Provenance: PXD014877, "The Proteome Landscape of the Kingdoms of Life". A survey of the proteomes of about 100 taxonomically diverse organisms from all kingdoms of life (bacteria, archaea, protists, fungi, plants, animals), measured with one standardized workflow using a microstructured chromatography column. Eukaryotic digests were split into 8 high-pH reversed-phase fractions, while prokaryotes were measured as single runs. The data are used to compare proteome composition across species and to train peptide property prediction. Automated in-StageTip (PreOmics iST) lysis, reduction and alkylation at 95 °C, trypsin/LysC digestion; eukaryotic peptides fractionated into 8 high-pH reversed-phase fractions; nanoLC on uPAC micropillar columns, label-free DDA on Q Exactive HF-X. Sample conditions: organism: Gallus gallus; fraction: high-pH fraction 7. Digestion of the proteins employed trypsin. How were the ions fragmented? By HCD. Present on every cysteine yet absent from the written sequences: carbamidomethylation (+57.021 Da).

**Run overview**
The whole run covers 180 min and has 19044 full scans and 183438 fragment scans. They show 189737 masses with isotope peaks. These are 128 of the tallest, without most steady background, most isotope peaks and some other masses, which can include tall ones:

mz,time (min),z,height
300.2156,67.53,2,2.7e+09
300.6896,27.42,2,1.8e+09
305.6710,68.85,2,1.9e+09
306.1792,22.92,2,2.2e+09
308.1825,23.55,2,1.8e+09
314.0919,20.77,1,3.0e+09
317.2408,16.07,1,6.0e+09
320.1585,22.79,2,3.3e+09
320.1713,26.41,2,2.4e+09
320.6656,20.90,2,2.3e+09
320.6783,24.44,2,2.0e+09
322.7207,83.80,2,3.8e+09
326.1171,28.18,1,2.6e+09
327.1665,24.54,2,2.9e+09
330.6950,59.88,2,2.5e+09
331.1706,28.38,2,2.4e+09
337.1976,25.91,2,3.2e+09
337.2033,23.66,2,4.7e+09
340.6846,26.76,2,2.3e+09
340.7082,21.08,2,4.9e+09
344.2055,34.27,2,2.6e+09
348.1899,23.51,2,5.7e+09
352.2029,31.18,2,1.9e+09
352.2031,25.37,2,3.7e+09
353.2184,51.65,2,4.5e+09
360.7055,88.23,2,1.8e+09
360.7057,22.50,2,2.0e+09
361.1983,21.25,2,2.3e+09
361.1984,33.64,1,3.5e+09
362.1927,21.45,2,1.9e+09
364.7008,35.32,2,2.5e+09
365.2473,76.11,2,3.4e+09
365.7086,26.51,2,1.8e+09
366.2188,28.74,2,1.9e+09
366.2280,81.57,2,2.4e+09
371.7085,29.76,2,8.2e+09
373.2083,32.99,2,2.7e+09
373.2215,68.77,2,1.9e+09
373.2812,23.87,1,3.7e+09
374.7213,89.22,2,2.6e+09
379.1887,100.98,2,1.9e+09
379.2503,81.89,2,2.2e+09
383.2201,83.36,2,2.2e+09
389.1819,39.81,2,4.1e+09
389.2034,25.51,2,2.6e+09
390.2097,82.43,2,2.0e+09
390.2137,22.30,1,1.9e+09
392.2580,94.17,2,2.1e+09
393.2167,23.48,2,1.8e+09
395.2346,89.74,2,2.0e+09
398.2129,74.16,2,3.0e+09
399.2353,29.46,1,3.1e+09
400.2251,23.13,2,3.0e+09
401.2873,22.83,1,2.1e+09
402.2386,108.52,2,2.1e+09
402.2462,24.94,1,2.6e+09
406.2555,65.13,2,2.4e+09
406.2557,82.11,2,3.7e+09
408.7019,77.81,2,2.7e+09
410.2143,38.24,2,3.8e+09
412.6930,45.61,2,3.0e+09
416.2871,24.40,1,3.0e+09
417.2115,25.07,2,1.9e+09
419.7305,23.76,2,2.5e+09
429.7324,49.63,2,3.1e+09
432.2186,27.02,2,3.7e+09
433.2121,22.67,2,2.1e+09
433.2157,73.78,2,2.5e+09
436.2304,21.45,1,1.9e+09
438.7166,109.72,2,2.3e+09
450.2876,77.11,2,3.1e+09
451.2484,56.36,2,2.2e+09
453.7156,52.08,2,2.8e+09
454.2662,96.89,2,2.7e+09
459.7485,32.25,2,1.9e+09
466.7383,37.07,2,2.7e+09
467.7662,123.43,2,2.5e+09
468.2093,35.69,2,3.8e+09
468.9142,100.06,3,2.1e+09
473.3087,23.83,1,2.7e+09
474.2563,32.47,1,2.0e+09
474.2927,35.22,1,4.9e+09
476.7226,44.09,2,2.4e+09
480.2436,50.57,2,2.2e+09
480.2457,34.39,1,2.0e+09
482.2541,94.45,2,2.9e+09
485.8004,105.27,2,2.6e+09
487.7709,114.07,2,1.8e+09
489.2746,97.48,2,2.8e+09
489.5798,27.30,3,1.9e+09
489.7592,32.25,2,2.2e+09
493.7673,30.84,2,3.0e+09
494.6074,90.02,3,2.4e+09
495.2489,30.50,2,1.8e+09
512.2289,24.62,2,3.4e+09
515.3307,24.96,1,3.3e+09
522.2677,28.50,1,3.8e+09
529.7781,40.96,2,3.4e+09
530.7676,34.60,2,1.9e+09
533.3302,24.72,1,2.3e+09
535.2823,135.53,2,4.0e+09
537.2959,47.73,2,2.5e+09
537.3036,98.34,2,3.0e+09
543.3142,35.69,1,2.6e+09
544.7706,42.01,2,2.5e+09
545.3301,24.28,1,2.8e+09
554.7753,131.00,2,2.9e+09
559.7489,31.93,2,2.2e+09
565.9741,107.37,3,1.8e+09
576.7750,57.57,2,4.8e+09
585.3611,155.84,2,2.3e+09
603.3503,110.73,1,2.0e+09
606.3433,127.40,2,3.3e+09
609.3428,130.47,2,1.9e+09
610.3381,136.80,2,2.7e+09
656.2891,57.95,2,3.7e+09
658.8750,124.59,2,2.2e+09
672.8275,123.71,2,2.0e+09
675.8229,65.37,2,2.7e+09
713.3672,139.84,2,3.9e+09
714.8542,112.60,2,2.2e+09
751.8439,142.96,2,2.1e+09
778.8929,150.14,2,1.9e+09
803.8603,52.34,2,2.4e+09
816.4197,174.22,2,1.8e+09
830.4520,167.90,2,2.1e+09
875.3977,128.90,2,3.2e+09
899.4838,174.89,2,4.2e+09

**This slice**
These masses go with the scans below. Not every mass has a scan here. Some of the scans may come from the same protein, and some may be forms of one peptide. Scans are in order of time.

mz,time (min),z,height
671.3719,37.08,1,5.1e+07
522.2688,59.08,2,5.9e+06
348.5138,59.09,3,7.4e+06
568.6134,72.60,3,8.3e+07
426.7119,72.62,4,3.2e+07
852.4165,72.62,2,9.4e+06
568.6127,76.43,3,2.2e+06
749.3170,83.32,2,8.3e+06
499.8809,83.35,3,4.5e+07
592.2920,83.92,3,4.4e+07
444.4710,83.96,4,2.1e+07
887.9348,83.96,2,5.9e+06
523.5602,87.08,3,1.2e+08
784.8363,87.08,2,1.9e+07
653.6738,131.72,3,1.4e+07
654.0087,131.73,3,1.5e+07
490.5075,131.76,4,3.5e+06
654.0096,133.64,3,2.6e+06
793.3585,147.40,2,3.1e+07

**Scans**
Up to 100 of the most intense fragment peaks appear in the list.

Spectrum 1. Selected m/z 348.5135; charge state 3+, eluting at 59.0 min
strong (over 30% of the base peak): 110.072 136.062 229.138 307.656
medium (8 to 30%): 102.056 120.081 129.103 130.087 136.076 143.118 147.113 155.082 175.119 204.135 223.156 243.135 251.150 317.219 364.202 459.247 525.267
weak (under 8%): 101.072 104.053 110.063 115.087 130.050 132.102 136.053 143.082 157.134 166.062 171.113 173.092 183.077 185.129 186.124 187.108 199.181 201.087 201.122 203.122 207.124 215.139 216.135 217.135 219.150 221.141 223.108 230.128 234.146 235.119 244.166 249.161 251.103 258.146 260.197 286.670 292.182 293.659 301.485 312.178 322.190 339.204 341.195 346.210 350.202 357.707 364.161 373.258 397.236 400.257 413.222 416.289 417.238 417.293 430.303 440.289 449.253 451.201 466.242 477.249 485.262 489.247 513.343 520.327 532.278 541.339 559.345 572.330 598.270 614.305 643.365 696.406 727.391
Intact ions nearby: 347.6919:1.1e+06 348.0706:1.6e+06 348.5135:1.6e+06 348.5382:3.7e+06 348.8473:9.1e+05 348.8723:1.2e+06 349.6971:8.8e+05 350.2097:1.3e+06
Best candidate: EAEAAIFHR
Confidence: very strong, 99%
Matched peaks: a1 102.056, imm(H) 110.072, imm(F) 120.081, a2 173.092, y1 175.119, b2-H2O 183.077, b2 201.087, y3²⁺ 230.128, y4²⁺ 286.670, y2 312.178, y5²⁺ 322.190, y6²⁺ 357.707, y7-H2O²⁺ 413.222, y3 459.247, y4 572.330, y5 643.365

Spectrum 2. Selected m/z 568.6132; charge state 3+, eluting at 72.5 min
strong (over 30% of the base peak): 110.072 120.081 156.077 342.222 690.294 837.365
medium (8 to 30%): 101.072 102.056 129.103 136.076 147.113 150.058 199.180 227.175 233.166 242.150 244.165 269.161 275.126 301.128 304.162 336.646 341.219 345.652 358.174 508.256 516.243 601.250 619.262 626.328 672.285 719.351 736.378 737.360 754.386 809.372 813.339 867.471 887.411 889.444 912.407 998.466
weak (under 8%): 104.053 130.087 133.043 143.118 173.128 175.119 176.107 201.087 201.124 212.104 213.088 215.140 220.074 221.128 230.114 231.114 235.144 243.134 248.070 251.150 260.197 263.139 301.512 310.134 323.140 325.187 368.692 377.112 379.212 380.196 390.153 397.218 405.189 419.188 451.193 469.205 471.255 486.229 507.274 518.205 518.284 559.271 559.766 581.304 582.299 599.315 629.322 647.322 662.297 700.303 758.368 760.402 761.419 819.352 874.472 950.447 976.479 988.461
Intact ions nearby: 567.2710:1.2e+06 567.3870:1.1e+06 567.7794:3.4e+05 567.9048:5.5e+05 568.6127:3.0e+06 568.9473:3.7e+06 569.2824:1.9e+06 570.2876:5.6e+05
Best candidate: HHDAGTAFIQTQQLH
Confidence: very strong, 99%
Matched peaks: imm(Q) 101.072, imm(H) 110.072, imm(F) 120.081, y1 156.077, internal-QT-H2O 212.104, internal-QT 230.114, internal-IQ 242.150, y2-H2O 251.150, y4²⁺ 263.139, y2 269.161, b2 275.126, b6-H2O²⁺ 301.128, b6²⁺ 310.134, b7-H2O²⁺ 336.646, b7²⁺ 345.652, internal-QTQ 358.174, y6-H2O²⁺ 368.692, y3-H2O 379.212, y3-NH3 380.196, b3 390.153, y3 397.218, b8²⁺ 419.188, internal-IQTQ 471.255, internal-QTQQ 486.229, y4-NH3 508.256, b5 518.205, b6-H2O 601.250, b6 619.262, y5 626.328, a7 662.297, b7-H2O 672.285, b7 690.294, y6-H2O 736.378, y6-NH3 737.360, y6 754.386, a8 809.372, b8-H2O 819.352, b8 837.365, y7 867.471, b9 950.447

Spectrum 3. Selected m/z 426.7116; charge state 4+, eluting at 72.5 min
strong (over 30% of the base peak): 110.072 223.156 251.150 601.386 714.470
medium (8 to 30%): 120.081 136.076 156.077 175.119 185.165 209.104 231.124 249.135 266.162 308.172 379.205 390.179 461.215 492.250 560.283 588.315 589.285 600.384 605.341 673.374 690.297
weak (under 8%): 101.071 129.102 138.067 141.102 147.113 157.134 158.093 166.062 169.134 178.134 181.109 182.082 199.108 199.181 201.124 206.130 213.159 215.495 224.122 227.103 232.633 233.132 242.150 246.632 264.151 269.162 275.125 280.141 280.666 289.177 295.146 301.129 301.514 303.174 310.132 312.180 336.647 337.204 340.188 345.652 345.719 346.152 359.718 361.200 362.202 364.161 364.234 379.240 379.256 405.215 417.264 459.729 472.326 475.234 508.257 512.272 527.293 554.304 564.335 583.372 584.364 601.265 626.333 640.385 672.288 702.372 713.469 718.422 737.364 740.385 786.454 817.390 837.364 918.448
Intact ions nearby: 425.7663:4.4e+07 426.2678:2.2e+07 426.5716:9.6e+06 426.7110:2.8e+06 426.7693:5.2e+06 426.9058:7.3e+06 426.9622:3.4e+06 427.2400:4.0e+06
The same neutral mass as scan 2, in a different charge state and at about the same time. The peaks in common include that scan's b2, b6²⁺, b7, b7²⁺, b8, y1, y2 and y5.
Best candidate: HHDAGTAFIQTQQLH
Confidence: moderate, 70%
Matched peaks: imm(Q) 101.071, imm(H) 110.072, imm(F) 120.081, b2²⁺ 138.067, y1 156.077, y2-H2O 251.150, y2 269.162, b2 275.125, b6-H2O²⁺ 301.129, b6²⁺ 310.132, b7-H2O²⁺ 336.647, b7²⁺ 345.652, y4-NH3 508.257, y5 626.333, b7-H2O 672.288, b7 690.297, y6-NH3 737.364, b8 837.364

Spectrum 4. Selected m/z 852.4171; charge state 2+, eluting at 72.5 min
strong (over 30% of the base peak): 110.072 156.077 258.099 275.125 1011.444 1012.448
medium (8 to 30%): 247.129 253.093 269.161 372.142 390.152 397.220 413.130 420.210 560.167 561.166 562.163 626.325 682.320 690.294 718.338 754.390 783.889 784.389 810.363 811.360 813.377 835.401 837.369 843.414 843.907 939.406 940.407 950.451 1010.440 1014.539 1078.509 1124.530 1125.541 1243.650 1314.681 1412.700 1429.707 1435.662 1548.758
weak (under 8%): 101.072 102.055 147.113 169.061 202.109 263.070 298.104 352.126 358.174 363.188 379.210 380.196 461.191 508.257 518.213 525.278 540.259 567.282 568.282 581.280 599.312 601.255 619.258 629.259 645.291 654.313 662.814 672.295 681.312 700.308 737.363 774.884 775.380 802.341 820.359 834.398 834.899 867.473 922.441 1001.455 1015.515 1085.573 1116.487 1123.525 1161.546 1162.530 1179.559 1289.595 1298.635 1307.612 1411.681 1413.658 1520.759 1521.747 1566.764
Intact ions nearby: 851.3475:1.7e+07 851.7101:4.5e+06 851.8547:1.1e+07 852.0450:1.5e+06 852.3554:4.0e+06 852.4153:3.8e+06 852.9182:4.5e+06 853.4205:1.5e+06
Same neutral mass as scan 2, at another charge and at about the same time. Shared peaks include scan 2's b8, b9, y1, y2, y3, y5, y6 and y7.
Best candidate: HHDAGTAFIQTQQLH
Confidence: very strong, 99%
Matched peaks: imm(Q) 101.072, imm(H) 110.072, y1 156.077, a2 247.129, internal-HD 253.093, y2 269.161, b2 275.125, internal-QTQ 358.174, b3-H2O 372.142, y3-H2O 379.210, y3-NH3 380.196, b3 390.152, y3 397.220, b4 461.191, y4-NH3 508.257, b5 518.213, y4 525.278, b11-H2O²⁺ 581.280, b6-H2O 601.255, b6 619.258, y5 626.325, b12²⁺ 654.313, b7-H2O 672.295, b7 690.294, b13²⁺ 718.338, y6-NH3 737.363, y6 754.390, b14²⁺ 774.884, y14-NH3²⁺ 775.380, y14²⁺ 783.889, y14²⁺ M+1 784.389, b8 837.369, prec-H2O²⁺ 843.414, prec-NH3²⁺ 843.907, y7 867.473, b9 950.451, y8 1014.539, b10 1078.509, y9 1085.573, b11-H2O 1161.546, b11-NH3 1162.530, b11 1179.559, y11 1243.650, b12-H2O 1289.595, b12 1307.612, y12 1314.681, y13-H2O 1411.681, y13-NH3 1412.700, y13 1429.707, b13 1435.662, a14 1520.759, b14 1548.758, y14 1566.764

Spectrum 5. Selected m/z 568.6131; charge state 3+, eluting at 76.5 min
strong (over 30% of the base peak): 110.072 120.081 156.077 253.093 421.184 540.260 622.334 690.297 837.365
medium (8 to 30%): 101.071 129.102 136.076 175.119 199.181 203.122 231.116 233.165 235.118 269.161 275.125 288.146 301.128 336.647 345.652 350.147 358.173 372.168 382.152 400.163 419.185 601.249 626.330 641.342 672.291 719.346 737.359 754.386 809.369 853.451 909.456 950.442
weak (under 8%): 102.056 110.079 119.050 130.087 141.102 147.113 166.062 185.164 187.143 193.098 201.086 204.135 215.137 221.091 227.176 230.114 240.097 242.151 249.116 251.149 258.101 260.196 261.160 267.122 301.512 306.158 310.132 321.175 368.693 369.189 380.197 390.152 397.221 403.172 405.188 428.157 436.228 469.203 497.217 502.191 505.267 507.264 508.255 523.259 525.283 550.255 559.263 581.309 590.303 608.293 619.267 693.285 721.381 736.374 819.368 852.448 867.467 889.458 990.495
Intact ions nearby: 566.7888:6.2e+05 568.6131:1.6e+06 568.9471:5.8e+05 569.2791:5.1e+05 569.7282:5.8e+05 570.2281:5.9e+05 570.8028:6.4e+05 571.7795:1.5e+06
The same precursor as scan 2, but 4 min later. The peaks in common include that scan's b8²⁺, b9, y1, y2, y3, y5, y6 and y7.
Best candidate: HHDAGTAFIQTQQLH
Confidence: very strong, 99%
Matched peaks: imm(Q) 101.071, imm(H) 110.072, imm(F) 120.081, y1 156.077, internal-QT 230.114, internal-FI-CO 233.165, internal-IQ 242.151, y2-H2O 251.149, internal-HD 253.093, internal-FI 261.160, y2 269.161, b2 275.125, b6-H2O²⁺ 301.128, b6²⁺ 310.132, b7-H2O²⁺ 336.647, b7²⁺ 345.652, internal-QTQ 358.173, y6-H2O²⁺ 368.693, y6-NH3²⁺ 369.189, y3-NH3 380.197, b3 390.152, y3 397.221, b8²⁺ 419.185, y4-H2O 507.264, y4-NH3 508.255, y4 525.283, b6-H2O 601.249, b6 619.267, y11²⁺ 622.334, y5 626.330, b7-H2O 672.291, b7 690.297, y6-H2O 736.374, y6-NH3 737.359, y6 754.386, a8 809.369, b8 837.365, y7 867.467, b9 950.442

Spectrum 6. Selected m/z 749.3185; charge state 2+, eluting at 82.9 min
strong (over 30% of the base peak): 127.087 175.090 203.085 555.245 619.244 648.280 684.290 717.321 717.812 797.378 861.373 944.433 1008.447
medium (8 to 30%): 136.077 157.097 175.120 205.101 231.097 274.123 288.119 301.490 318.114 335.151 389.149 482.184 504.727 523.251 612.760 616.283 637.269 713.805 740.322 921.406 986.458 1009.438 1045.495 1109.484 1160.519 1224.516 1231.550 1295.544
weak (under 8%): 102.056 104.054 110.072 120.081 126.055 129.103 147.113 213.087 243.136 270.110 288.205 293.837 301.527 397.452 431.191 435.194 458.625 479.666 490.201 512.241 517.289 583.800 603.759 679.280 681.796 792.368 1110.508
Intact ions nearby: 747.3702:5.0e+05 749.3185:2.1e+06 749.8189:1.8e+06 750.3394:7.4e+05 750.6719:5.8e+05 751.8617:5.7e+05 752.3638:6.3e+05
Best candidate: AMADTFLEHM(+15.99)CR
Confidence: very strong, 99%
Matched peaks: imm(E) 102.056, imm(M) 104.054, imm(H) 110.072, imm(F) 120.081, a2 175.090, y1 175.120, b2 203.085, internal-LE 243.136, internal-ADT-H2O 270.110, b3 274.123, internal-ADT 288.119, internal-MAD 318.114, y2 335.151, b4 389.149, y6²⁺ 431.191, y3 482.184, b5 490.201, y7²⁺ 504.727, y8-CH4SO²⁺ 523.251, y8²⁺ 555.245, y9-H2O²⁺ 603.759, y9²⁺ 612.760, y10-CH4SO²⁺ 616.283, y4 619.244, b6 637.269, y10²⁺ 648.280, y5-CH4SO 684.290, y11²⁺ 713.805, prec-CH4SO²⁺ 717.321, prec-H2O²⁺ 740.322, y6-CH4SO 797.378, y6 861.373, y7 1008.447, y8-CH4SO 1045.495, y8 1109.484, y9-CH4SO 1160.519, y9 1224.516, y10-CH4SO 1231.550, y10 1295.544

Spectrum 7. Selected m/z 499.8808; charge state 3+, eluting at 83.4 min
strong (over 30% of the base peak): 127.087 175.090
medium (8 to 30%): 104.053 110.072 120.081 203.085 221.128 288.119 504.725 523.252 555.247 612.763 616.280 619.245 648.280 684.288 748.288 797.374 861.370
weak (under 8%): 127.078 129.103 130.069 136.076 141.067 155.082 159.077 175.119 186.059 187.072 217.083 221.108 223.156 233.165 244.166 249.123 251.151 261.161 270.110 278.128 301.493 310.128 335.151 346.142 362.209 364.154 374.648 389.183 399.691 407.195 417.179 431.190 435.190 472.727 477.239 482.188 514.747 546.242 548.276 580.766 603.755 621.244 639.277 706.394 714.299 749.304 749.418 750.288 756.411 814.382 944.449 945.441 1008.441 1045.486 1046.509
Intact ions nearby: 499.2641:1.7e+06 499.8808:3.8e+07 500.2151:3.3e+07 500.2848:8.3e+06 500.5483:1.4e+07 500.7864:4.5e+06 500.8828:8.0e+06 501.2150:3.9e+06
Same neutral mass as scan 6, in a different charge state and at about the same time. Shared peaks include that scan's y4, y6, y6²⁺, y7, y7²⁺, y8²⁺, y9²⁺ and y10²⁺.
Best candidate: AMADTFLEHM(+15.99)CR
Confidence: very strong, 99%
Matched peaks: imm(M) 104.053, imm(H) 110.072, imm(F) 120.081, internal-AD-CO 159.077, a2 175.090, y1 175.119, internal-AD 187.072, b2 203.085, internal-DT 217.083, internal-TF-CO 221.128, internal-FL-CO 233.165, internal-TF 249.123, internal-FL 261.161, internal-ADT-H2O 270.110, y4-CH4SO²⁺ 278.128, internal-ADT 288.119, y4²⁺ 310.128, y2 335.151, internal-TFL 362.209, y5²⁺ 374.648, y6²⁺ 431.190, internal-ADTF 435.190, y7-CH4SO²⁺ 472.727, y3 482.188, y7²⁺ 504.725, y8-CH4SO²⁺ 523.252, y8-H2O²⁺ 546.242, y8²⁺ 555.247, y9-CH4SO²⁺ 580.766, y9-H2O²⁺ 603.755, y9²⁺ 612.763, y10-CH4SO²⁺ 616.280, y4 619.245, y10-H2O²⁺ 639.277, y10²⁺ 648.280, y5-CH4SO 684.288, y5 748.288, y6-CH4SO 797.374, y6 861.370, y7 1008.441, y8-CH4SO 1045.486

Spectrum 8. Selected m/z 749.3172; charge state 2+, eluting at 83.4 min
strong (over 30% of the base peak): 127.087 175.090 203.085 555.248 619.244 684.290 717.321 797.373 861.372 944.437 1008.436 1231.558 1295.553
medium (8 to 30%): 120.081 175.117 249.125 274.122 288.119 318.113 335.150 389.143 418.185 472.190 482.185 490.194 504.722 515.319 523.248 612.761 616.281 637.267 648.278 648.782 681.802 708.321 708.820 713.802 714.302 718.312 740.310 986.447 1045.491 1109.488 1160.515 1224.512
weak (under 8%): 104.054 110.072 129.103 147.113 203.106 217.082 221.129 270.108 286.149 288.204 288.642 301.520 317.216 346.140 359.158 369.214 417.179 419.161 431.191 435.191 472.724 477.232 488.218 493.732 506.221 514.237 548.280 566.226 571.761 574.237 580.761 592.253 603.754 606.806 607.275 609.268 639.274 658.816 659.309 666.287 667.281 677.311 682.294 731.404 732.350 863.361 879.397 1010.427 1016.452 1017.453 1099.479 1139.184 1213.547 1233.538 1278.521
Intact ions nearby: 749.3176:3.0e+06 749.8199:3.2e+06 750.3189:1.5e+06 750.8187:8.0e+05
Same neutral mass as scan 7, at another charge and at about the same time. Shared peaks include that scan's y4, y6, y6²⁺, y7, y7²⁺, y8²⁺, y9²⁺ and y10²⁺.
Best candidate: AMADTFLEHM(+15.99)CR
Confidence: very strong, 99%
Matched peaks: imm(M) 104.054, imm(H) 110.072, imm(F) 120.081, a2 175.090, y1 175.117, b2 203.085, internal-DT 217.082, internal-TF-CO 221.129, internal-TF 249.125, internal-ADT-H2O 270.108, b3 274.122, internal-ADT 288.119, internal-MAD 318.113, y2 335.150, y3-CH4SO 418.185, internal-MADT 419.161, y6²⁺ 431.191, internal-ADTF 435.191, b5-H2O 472.190, y7-CH4SO²⁺ 472.724, internal-DTFL 477.232, y3 482.185, b5 490.194, y7²⁺ 504.722, y8-CH4SO²⁺ 523.248, y8²⁺ 555.248, y9-CH4SO²⁺ 580.761, y9-H2O²⁺ 603.754, a6 609.268, y9²⁺ 612.761, y10-CH4SO²⁺ 616.281, y4 619.244, b6 637.267, y10-H2O²⁺ 639.274, y10²⁺ 648.278, y10²⁺ M+1 648.782, y11-CH4SO²⁺ 681.802, y5-CH4SO 684.290, y11²⁺ 713.802, y11²⁺ M+1 714.302, prec-CH4SO²⁺ 717.321, prec-H2O²⁺ 740.310, y6-CH4SO 797.373, y6 861.372, b8 879.397, y7-CH4SO 944.437, y7 1008.436, b9 1016.452, y8-CH4SO 1045.491, y8 1109.488, y9-CH4SO 1160.515, y9 1224.512, y10-CH4SO 1231.558, y10-NH3 1278.521, y10 1295.553

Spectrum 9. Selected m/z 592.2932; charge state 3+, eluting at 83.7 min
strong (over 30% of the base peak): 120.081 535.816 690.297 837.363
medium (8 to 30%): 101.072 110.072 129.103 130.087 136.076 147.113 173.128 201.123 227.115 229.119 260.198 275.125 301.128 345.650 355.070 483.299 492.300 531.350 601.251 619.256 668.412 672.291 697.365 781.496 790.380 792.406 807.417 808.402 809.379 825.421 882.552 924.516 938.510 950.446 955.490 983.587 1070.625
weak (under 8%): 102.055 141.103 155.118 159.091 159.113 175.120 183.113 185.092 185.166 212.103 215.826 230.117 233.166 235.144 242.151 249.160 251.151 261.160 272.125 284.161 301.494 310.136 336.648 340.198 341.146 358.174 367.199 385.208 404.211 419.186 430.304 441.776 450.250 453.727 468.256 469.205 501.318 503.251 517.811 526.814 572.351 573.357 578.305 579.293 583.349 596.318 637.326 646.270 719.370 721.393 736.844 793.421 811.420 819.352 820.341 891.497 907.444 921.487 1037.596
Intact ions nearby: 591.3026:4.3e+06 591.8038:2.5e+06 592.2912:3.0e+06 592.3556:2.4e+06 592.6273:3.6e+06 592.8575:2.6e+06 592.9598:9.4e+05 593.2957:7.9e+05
Compared with scan 4, the neutral mass is about 71.04 Da heavier. Recurring here: scan 4's b2, b6, b7, b8 and b9. Moved by the same mass: that scan's y1 to 227.115 (y2 here), y2 to 340.198 (y3 here), y3 to 468.256 (y4 here), y4 to 596.318 (y5 here), y5 to 697.365 (y6 here).
Best candidate: HHDAGTAFIQTQQLHA
Confidence: very strong, 99%
Matched peaks: imm(Q) 101.072, imm(H) 110.072, imm(F) 120.081, y2 227.115, internal-FI-CO 233.166, internal-IQ 242.151, internal-LH 251.151, internal-FI 261.160, b2 275.125, b6-H2O²⁺ 301.128, b6²⁺ 310.136, b7-H2O²⁺ 336.648, y3 340.198, b7²⁺ 345.650, internal-QTQ 358.174, y7-H2O²⁺ 404.211, b8²⁺ 419.186, y4-H2O 450.250, y4 468.256, y5-NH3 579.293, y5 596.318, b6-H2O 601.251, b6 619.256, b7-H2O 672.291, b7 690.297, y6 697.365, y7-H2O 807.417, y7-NH3 808.402, b8-H2O 819.352, y7 825.421, b8 837.363, y8-NH3 921.487, y8 938.510, b9 950.446

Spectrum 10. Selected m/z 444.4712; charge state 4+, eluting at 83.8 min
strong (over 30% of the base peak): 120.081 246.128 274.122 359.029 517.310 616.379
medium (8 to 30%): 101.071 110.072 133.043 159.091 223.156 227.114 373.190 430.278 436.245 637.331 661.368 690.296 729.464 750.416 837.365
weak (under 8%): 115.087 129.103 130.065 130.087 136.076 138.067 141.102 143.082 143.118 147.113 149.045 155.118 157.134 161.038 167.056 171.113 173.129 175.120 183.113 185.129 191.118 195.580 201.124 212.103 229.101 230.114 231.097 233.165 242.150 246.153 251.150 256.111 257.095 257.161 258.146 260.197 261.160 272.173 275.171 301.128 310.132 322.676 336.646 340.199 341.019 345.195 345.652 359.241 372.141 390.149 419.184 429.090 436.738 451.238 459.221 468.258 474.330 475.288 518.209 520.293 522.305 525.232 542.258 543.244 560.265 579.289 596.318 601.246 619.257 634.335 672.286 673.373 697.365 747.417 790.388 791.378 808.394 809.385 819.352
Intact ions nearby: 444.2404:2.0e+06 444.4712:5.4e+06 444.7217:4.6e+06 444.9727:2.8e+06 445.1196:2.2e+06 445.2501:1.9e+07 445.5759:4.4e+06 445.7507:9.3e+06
Same neutral mass as scan 9, at another charge and at about the same time. The peaks in common include scan 9's b7²⁺, b8, b8²⁺, y2, y3, y4, y5 and y6.
Best candidate: HHDAGTAFIQTQQLHA
Confidence: very strong, 99%
Matched peaks: imm(Q) 101.071, imm(H) 110.072, imm(F) 120.081, b2²⁺ 138.067, b3²⁺ 195.580, internal-AGT-H2O 212.103, y2 227.114, internal-AGT 230.114, b4²⁺ 231.097, b6-H2O²⁺ 301.128, b6²⁺ 310.132, b7-H2O²⁺ 336.646, y3 340.199, b7²⁺ 345.652, b3-H2O 372.141, b3 390.149, b8²⁺ 419.184, y4 468.258, b5 518.209, y5-NH3 579.289, y5 596.318, b6-H2O 601.246, b6 619.257, b7-H2O 672.286, b7 690.296, y6 697.365, y7-NH3 808.394, b8-H2O 819.352, b8 837.365

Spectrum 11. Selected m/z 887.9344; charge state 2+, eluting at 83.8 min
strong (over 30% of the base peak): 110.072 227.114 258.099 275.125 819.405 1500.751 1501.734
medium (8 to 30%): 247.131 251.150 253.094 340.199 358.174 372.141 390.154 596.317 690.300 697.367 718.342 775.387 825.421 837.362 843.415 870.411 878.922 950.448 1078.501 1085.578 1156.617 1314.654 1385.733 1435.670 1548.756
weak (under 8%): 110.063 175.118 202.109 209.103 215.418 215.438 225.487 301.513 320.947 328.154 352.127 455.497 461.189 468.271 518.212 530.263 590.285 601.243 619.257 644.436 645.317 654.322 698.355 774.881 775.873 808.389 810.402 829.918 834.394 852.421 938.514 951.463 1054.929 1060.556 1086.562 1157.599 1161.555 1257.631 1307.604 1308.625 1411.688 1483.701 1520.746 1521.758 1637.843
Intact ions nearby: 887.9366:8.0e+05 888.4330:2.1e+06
Same neutral mass as scan 10, at another charge and at about the same time. Recurring here: scan 10's b5, b6, b7, b8, y2, y3, y5 and y6.
Best candidate: HHDAGTAFIQTQQLHA
Confidence: very strong, 99%
Matched peaks: imm(H) 110.072, y2-H2O 209.103, y2 227.114, a2 247.131, internal-LH 251.150, internal-HD 253.094, b2 275.125, y3 340.199, internal-QTQ 358.174, b3-H2O 372.141, b3 390.154, b4 461.189, b5 518.212, b11²⁺ 590.285, y5 596.317, b6-H2O 601.243, b6 619.257, b12²⁺ 654.322, b7 690.300, y6 697.367, b13²⁺ 718.342, b14²⁺ 774.881, y7-NH3 808.389, y15-H2O²⁺ 810.402, y15²⁺ 819.405, y7 825.421, b15-H2O²⁺ 834.394, b8 837.362, b15²⁺ 843.415, prec-H2O²⁺ 878.922, y8 938.514, b9 950.448, b10 1078.501, y9 1085.578, y10 1156.617, b11-H2O 1161.555, b12 1307.604, y13 1385.733, b13 1435.670, y14-NH3 1483.701, y14 1500.751, b14 1548.756

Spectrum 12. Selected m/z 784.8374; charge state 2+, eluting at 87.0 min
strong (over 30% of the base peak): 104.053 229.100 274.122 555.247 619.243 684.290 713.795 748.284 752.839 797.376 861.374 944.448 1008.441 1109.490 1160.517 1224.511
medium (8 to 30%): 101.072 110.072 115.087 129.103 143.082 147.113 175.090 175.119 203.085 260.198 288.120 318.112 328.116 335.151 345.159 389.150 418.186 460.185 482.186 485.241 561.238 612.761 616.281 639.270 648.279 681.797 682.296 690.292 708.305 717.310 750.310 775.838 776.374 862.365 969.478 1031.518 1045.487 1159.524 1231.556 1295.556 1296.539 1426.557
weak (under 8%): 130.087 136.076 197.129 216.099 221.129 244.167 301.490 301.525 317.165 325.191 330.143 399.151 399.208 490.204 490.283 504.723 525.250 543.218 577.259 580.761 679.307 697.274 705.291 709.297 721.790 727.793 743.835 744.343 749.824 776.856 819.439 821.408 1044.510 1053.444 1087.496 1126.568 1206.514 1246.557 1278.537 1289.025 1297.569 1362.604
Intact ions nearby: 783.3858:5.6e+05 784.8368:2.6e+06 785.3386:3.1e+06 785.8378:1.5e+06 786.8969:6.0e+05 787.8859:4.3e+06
Relative to scan 6, the neutral mass is about 71.04 Da heavier. Recurring here: that scan's y7²⁺, y8, y8²⁺, y9, y9²⁺, y10, y10²⁺ and y11²⁺. Moved by the same mass: scan 6's b2 to 274.122 (b3 here), b3 to 345.159 (b4 here), b4 to 460.185 (b5 here), b5 to 561.238 (b6 here), b6 to 708.305 (b7 here).
Best candidate: AAMADTFLEHM(+15.99)CR
Confidence: very strong, 99%
Matched peaks: imm(M) 104.053, imm(H) 110.072, a2 115.087, b2 143.082, internal-AM-CO 175.090, y1 175.119, internal-AM 203.085, b3 274.122, internal-ADT 288.120, a4 317.165, internal-MAD 318.112, y2 335.151, b4 345.159, internal-AMAD 389.150, y3-CH4SO 418.186, b5 460.185, y3 482.186, y7²⁺ 504.723, b6-H2O 543.218, y8²⁺ 555.247, b6 561.238, y9-CH4SO²⁺ 580.761, y9²⁺ 612.761, y10-CH4SO²⁺ 616.281, y4 619.243, y10-H2O²⁺ 639.270, y10²⁺ 648.279, y11-CH4SO²⁺ 681.797, y11-CH4SO²⁺ M+1 682.296, y5-CH4SO 684.290, b7-H2O 690.292, y11-NH3²⁺ 705.291, b7 708.305, y11²⁺ 713.795, y5 748.284, prec-CH4SO²⁺ 752.839, prec-H2O²⁺ 775.838, y6-CH4SO 797.376, y6 861.374, y7-CH4SO 944.448, y7 1008.441, y8-CH4SO 1045.487, b10 1087.496, y8 1109.490, y9-CH4SO 1160.517, y9-H2O 1206.514, y9 1224.511, y10-CH4SO 1231.556, y10-NH3 1278.537, y10 1295.556

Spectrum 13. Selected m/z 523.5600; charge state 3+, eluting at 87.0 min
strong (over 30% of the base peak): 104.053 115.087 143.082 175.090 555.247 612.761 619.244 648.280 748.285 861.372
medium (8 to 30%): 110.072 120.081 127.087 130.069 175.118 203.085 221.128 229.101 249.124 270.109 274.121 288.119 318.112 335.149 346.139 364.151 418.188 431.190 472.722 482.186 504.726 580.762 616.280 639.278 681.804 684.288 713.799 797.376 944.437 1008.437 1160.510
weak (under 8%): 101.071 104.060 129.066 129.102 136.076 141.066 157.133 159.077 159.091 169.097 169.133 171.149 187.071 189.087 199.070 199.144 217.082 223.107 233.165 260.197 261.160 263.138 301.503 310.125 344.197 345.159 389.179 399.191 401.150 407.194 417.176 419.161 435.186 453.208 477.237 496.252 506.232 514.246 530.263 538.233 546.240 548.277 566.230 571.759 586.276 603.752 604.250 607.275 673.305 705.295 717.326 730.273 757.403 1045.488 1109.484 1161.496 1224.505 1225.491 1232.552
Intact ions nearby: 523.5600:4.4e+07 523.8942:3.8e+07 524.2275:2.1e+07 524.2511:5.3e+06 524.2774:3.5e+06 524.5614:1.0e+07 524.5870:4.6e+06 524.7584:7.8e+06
Same neutral mass as scan 12, at another charge and at about the same time. The peaks in common include scan 12's y7, y7²⁺, y8, y8²⁺, y9, y9²⁺, y10²⁺ and y11²⁺.
Best candidate: AAMADTFLEHM(+15.99)CR
Confidence: very strong, 99%
Matched peaks: imm(M) 104.053, imm(H) 110.072, a2 115.087, imm(F) 120.081, b2 143.082, internal-AD-CO 159.077, internal-AM-CO 175.090, y1 175.118, internal-AD 187.071, internal-DT-CO 189.087, internal-DT-H2O 199.070, internal-AM 203.085, internal-DT 217.082, internal-TF-CO 221.128, internal-FL-CO 233.165, internal-TF 249.124, internal-FL 261.160, internal-ADT-H2O 270.109, b3 274.121, internal-ADT 288.119, y4²⁺ 310.125, internal-MAD 318.112, y2 335.149, b4 345.159, internal-DTF-H2O 346.139, internal-DTF 364.151, y6-CH4SO²⁺ 399.191, y3-CH4SO 418.188, internal-MADT 419.161, y6²⁺ 431.190, internal-ADTF 435.186, y7-CH4SO²⁺ 472.722, internal-DTFL 477.237, y3 482.186, y7²⁺ 504.726, y8-H2O²⁺ 546.240, y8²⁺ 555.247, y9-CH4SO²⁺ 580.762, y9-H2O²⁺ 603.752, y9-NH3²⁺ 604.250, y9²⁺ 612.761, y10-CH4SO²⁺ 616.280, y4 619.244, y10-H2O²⁺ 639.278, y10²⁺ 648.280, y11-CH4SO²⁺ 681.804, y5-CH4SO 684.288, y11²⁺ 713.799, y5-H2O 730.273, y5 748.285, y6-CH4SO 797.376, y6 861.372, y7-CH4SO 944.437, y7 1008.437, y8-CH4SO 1045.488, y8 1109.484, y9-CH4SO 1160.510, y9 1224.505

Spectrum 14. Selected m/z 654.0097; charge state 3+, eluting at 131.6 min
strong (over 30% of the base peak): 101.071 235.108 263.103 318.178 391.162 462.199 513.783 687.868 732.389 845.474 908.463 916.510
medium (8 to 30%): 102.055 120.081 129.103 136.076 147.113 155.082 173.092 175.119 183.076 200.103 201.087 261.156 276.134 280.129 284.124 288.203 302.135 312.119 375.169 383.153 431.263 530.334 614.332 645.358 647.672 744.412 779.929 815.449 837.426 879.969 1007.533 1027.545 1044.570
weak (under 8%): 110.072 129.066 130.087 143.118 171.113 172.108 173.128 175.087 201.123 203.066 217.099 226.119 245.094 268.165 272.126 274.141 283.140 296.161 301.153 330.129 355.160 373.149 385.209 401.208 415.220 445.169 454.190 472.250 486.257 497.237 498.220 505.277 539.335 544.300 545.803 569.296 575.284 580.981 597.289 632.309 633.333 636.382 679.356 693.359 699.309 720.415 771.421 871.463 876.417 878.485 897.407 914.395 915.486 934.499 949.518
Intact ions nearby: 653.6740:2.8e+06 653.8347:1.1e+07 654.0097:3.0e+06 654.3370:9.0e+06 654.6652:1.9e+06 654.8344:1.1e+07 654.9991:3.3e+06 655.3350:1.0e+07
Best candidate: EAEAAIFHRQLFEELR isolated at M+1
Confidence: very strong, 99%
Matched peaks: imm(Q) 101.071, a1 102.055, imm(H) 110.072, imm(F) 120.081, a2 173.092, y1 175.119, b2-H2O 183.076, b2 201.087, internal-AEA 272.126, y2 288.203, a3 302.135, b3-H2O 312.119, b3 330.129, b4-H2O 383.153, internal-EAAI 385.209, b5-H2O 454.190, y8²⁺ 545.803, internal-FHRQ 569.296, y9²⁺ 614.332, prec-H2O³⁺ 647.672, y10-NH3²⁺ 679.356, y10²⁺ 687.868, y5 693.359, y11²⁺ 744.412, y12-NH3²⁺ 771.421, y12²⁺ 779.929, y13²⁺ 815.449, y14-NH3²⁺ 871.463, y14²⁺ 879.969, y15²⁺ 915.486, y7 934.499

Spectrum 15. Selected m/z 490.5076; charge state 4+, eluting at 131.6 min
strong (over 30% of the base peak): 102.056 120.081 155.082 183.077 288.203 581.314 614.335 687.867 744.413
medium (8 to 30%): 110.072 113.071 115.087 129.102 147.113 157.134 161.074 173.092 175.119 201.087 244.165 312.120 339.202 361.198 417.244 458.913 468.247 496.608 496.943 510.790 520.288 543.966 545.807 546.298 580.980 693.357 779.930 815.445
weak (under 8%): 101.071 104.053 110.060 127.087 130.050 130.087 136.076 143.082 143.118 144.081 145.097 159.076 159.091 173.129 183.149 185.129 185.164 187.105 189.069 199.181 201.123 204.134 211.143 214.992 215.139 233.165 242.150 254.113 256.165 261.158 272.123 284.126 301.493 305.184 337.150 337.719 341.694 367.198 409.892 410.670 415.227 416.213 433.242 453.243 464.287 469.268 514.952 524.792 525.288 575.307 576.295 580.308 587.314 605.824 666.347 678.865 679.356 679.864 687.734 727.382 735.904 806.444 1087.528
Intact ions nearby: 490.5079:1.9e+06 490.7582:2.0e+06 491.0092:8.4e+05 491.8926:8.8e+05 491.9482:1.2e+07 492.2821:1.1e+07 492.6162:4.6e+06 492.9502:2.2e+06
Compared with scan 1, this peptide measures about 915.48 Da heavier. Shared peaks include scan 1's b2 and y1. Moved by the same mass, divided by the ion's charge: that scan's y3²⁺ to 687.867 (y10²⁺ here), y4²⁺ to 744.413 (y11²⁺ here), y5²⁺ to 779.930 (y12²⁺ here), y6²⁺ to 815.445 (y13²⁺ here).
Best candidate: EAEAAIFHRQLFEELR
Confidence: very strong, 99%
Matched peaks: imm(Q) 101.071, a1 102.056, imm(H) 110.072, internal-AA-CO 115.087, imm(F) 120.081, internal-AA 143.082, internal-AI-CO 157.134, a2 173.092, y1 175.119, b2-H2O 183.077, internal-AI 185.129, b2 201.087, internal-IF-CO 233.165, internal-QL 242.150, internal-AEA-H2O 254.113, internal-AAI 256.165, internal-IF 261.158, internal-AEA 272.123, y2 288.203, b3-H2O 312.120, y9³⁺ 409.892, y3 417.244, y10³⁺ 458.913, y11³⁺ 496.608, y11³⁺ M+1 496.943, y12³⁺ 520.288, y13³⁺ 543.966, y8²⁺ 545.807, y9-NH3²⁺ 605.824, y9²⁺ 614.335, y10-H2O²⁺ 678.865, y10-NH3²⁺ 679.356, y10-NH3²⁺ M+1 679.864, y10²⁺ 687.867, y5 693.357, y11-NH3²⁺ 735.904, y11²⁺ 744.413, y12²⁺ 779.930, y6 806.444, y13²⁺ 815.445

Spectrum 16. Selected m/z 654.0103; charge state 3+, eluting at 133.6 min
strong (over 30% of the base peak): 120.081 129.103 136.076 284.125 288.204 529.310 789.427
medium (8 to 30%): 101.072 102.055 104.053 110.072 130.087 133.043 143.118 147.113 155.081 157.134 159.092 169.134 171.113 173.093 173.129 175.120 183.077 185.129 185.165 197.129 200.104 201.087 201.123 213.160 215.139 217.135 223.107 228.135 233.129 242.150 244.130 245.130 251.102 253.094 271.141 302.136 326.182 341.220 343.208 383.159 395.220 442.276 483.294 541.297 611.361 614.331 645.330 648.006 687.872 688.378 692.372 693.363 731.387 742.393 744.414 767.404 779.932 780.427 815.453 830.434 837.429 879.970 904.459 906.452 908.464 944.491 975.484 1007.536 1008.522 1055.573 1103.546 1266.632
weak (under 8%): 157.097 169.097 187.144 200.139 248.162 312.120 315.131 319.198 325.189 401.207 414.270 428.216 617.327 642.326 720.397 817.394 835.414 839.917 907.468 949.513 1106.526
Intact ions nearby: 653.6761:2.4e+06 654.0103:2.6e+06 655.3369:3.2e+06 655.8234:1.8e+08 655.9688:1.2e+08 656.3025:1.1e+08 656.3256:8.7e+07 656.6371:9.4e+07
Best candidate: EAEAAIFHRQLFEELR isolated at M+1
Confidence: very strong, 99%
Matched peaks: imm(Q) 101.072, a1 102.055, imm(H) 110.072, imm(F) 120.081, a2 173.093, y1 175.120, b2-H2O 183.077, b2 201.087, y2 288.204, a3 302.136, b3-H2O 312.120, b4-H2O 383.159, y9²⁺ 614.331, prec-NH3³⁺ 648.006, y10²⁺ 687.872, y10²⁺ M+1 688.378, y5 693.363, y11²⁺ 744.414, y12²⁺ 779.932, y12²⁺ M+1 780.427, y6-NH3 789.427, y13²⁺ 815.453, y14²⁺ 879.970

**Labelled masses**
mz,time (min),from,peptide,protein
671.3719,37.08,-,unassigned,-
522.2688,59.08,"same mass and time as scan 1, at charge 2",EAEAAIFHR,a variant or close relative of PKM
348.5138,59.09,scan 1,EAEAAIFHR,a variant or close relative of PKM
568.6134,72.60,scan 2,HHDAGTAFIQTQQLH,PKM
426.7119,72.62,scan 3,HHDAGTAFIQTQQLH (uncertain),"PKM, if the peptide is right"
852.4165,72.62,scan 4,HHDAGTAFIQTQQLH,PKM
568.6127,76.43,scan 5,HHDAGTAFIQTQQLH,PKM
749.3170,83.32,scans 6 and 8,AMADTFLEHM(+15.99)CR,PKM
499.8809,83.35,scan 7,AMADTFLEHM(+15.99)CR,PKM
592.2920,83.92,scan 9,HHDAGTAFIQTQQLHA,PKM
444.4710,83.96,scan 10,HHDAGTAFIQTQQLHA,PKM
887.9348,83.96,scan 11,HHDAGTAFIQTQQLHA,PKM
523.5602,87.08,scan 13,AAMADTFLEHM(+15.99)CR,PKM
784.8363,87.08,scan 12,AAMADTFLEHM(+15.99)CR,PKM
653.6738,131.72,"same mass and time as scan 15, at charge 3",EAEAAIFHRQLFEELR,a variant or close relative of PKM
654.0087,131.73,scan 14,EAEAAIFHRQLFEELR isolated at M+1,a variant or close relative of PKM
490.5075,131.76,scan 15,EAEAAIFHRQLFEELR,a variant or close relative of PKM
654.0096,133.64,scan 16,EAEAAIFHRQLFEELR isolated at M+1,a variant or close relative of PKM
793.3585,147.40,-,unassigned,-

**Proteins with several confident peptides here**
- Scans 1, 2, 4, 5, 6, 7, 8, 9, 10, 11, 12, 13, 14, 15 and 16: 6 peptides of Pyruvate kinase PKM (PKM, P00548) or of its close relatives. Scan 3 may belong here too.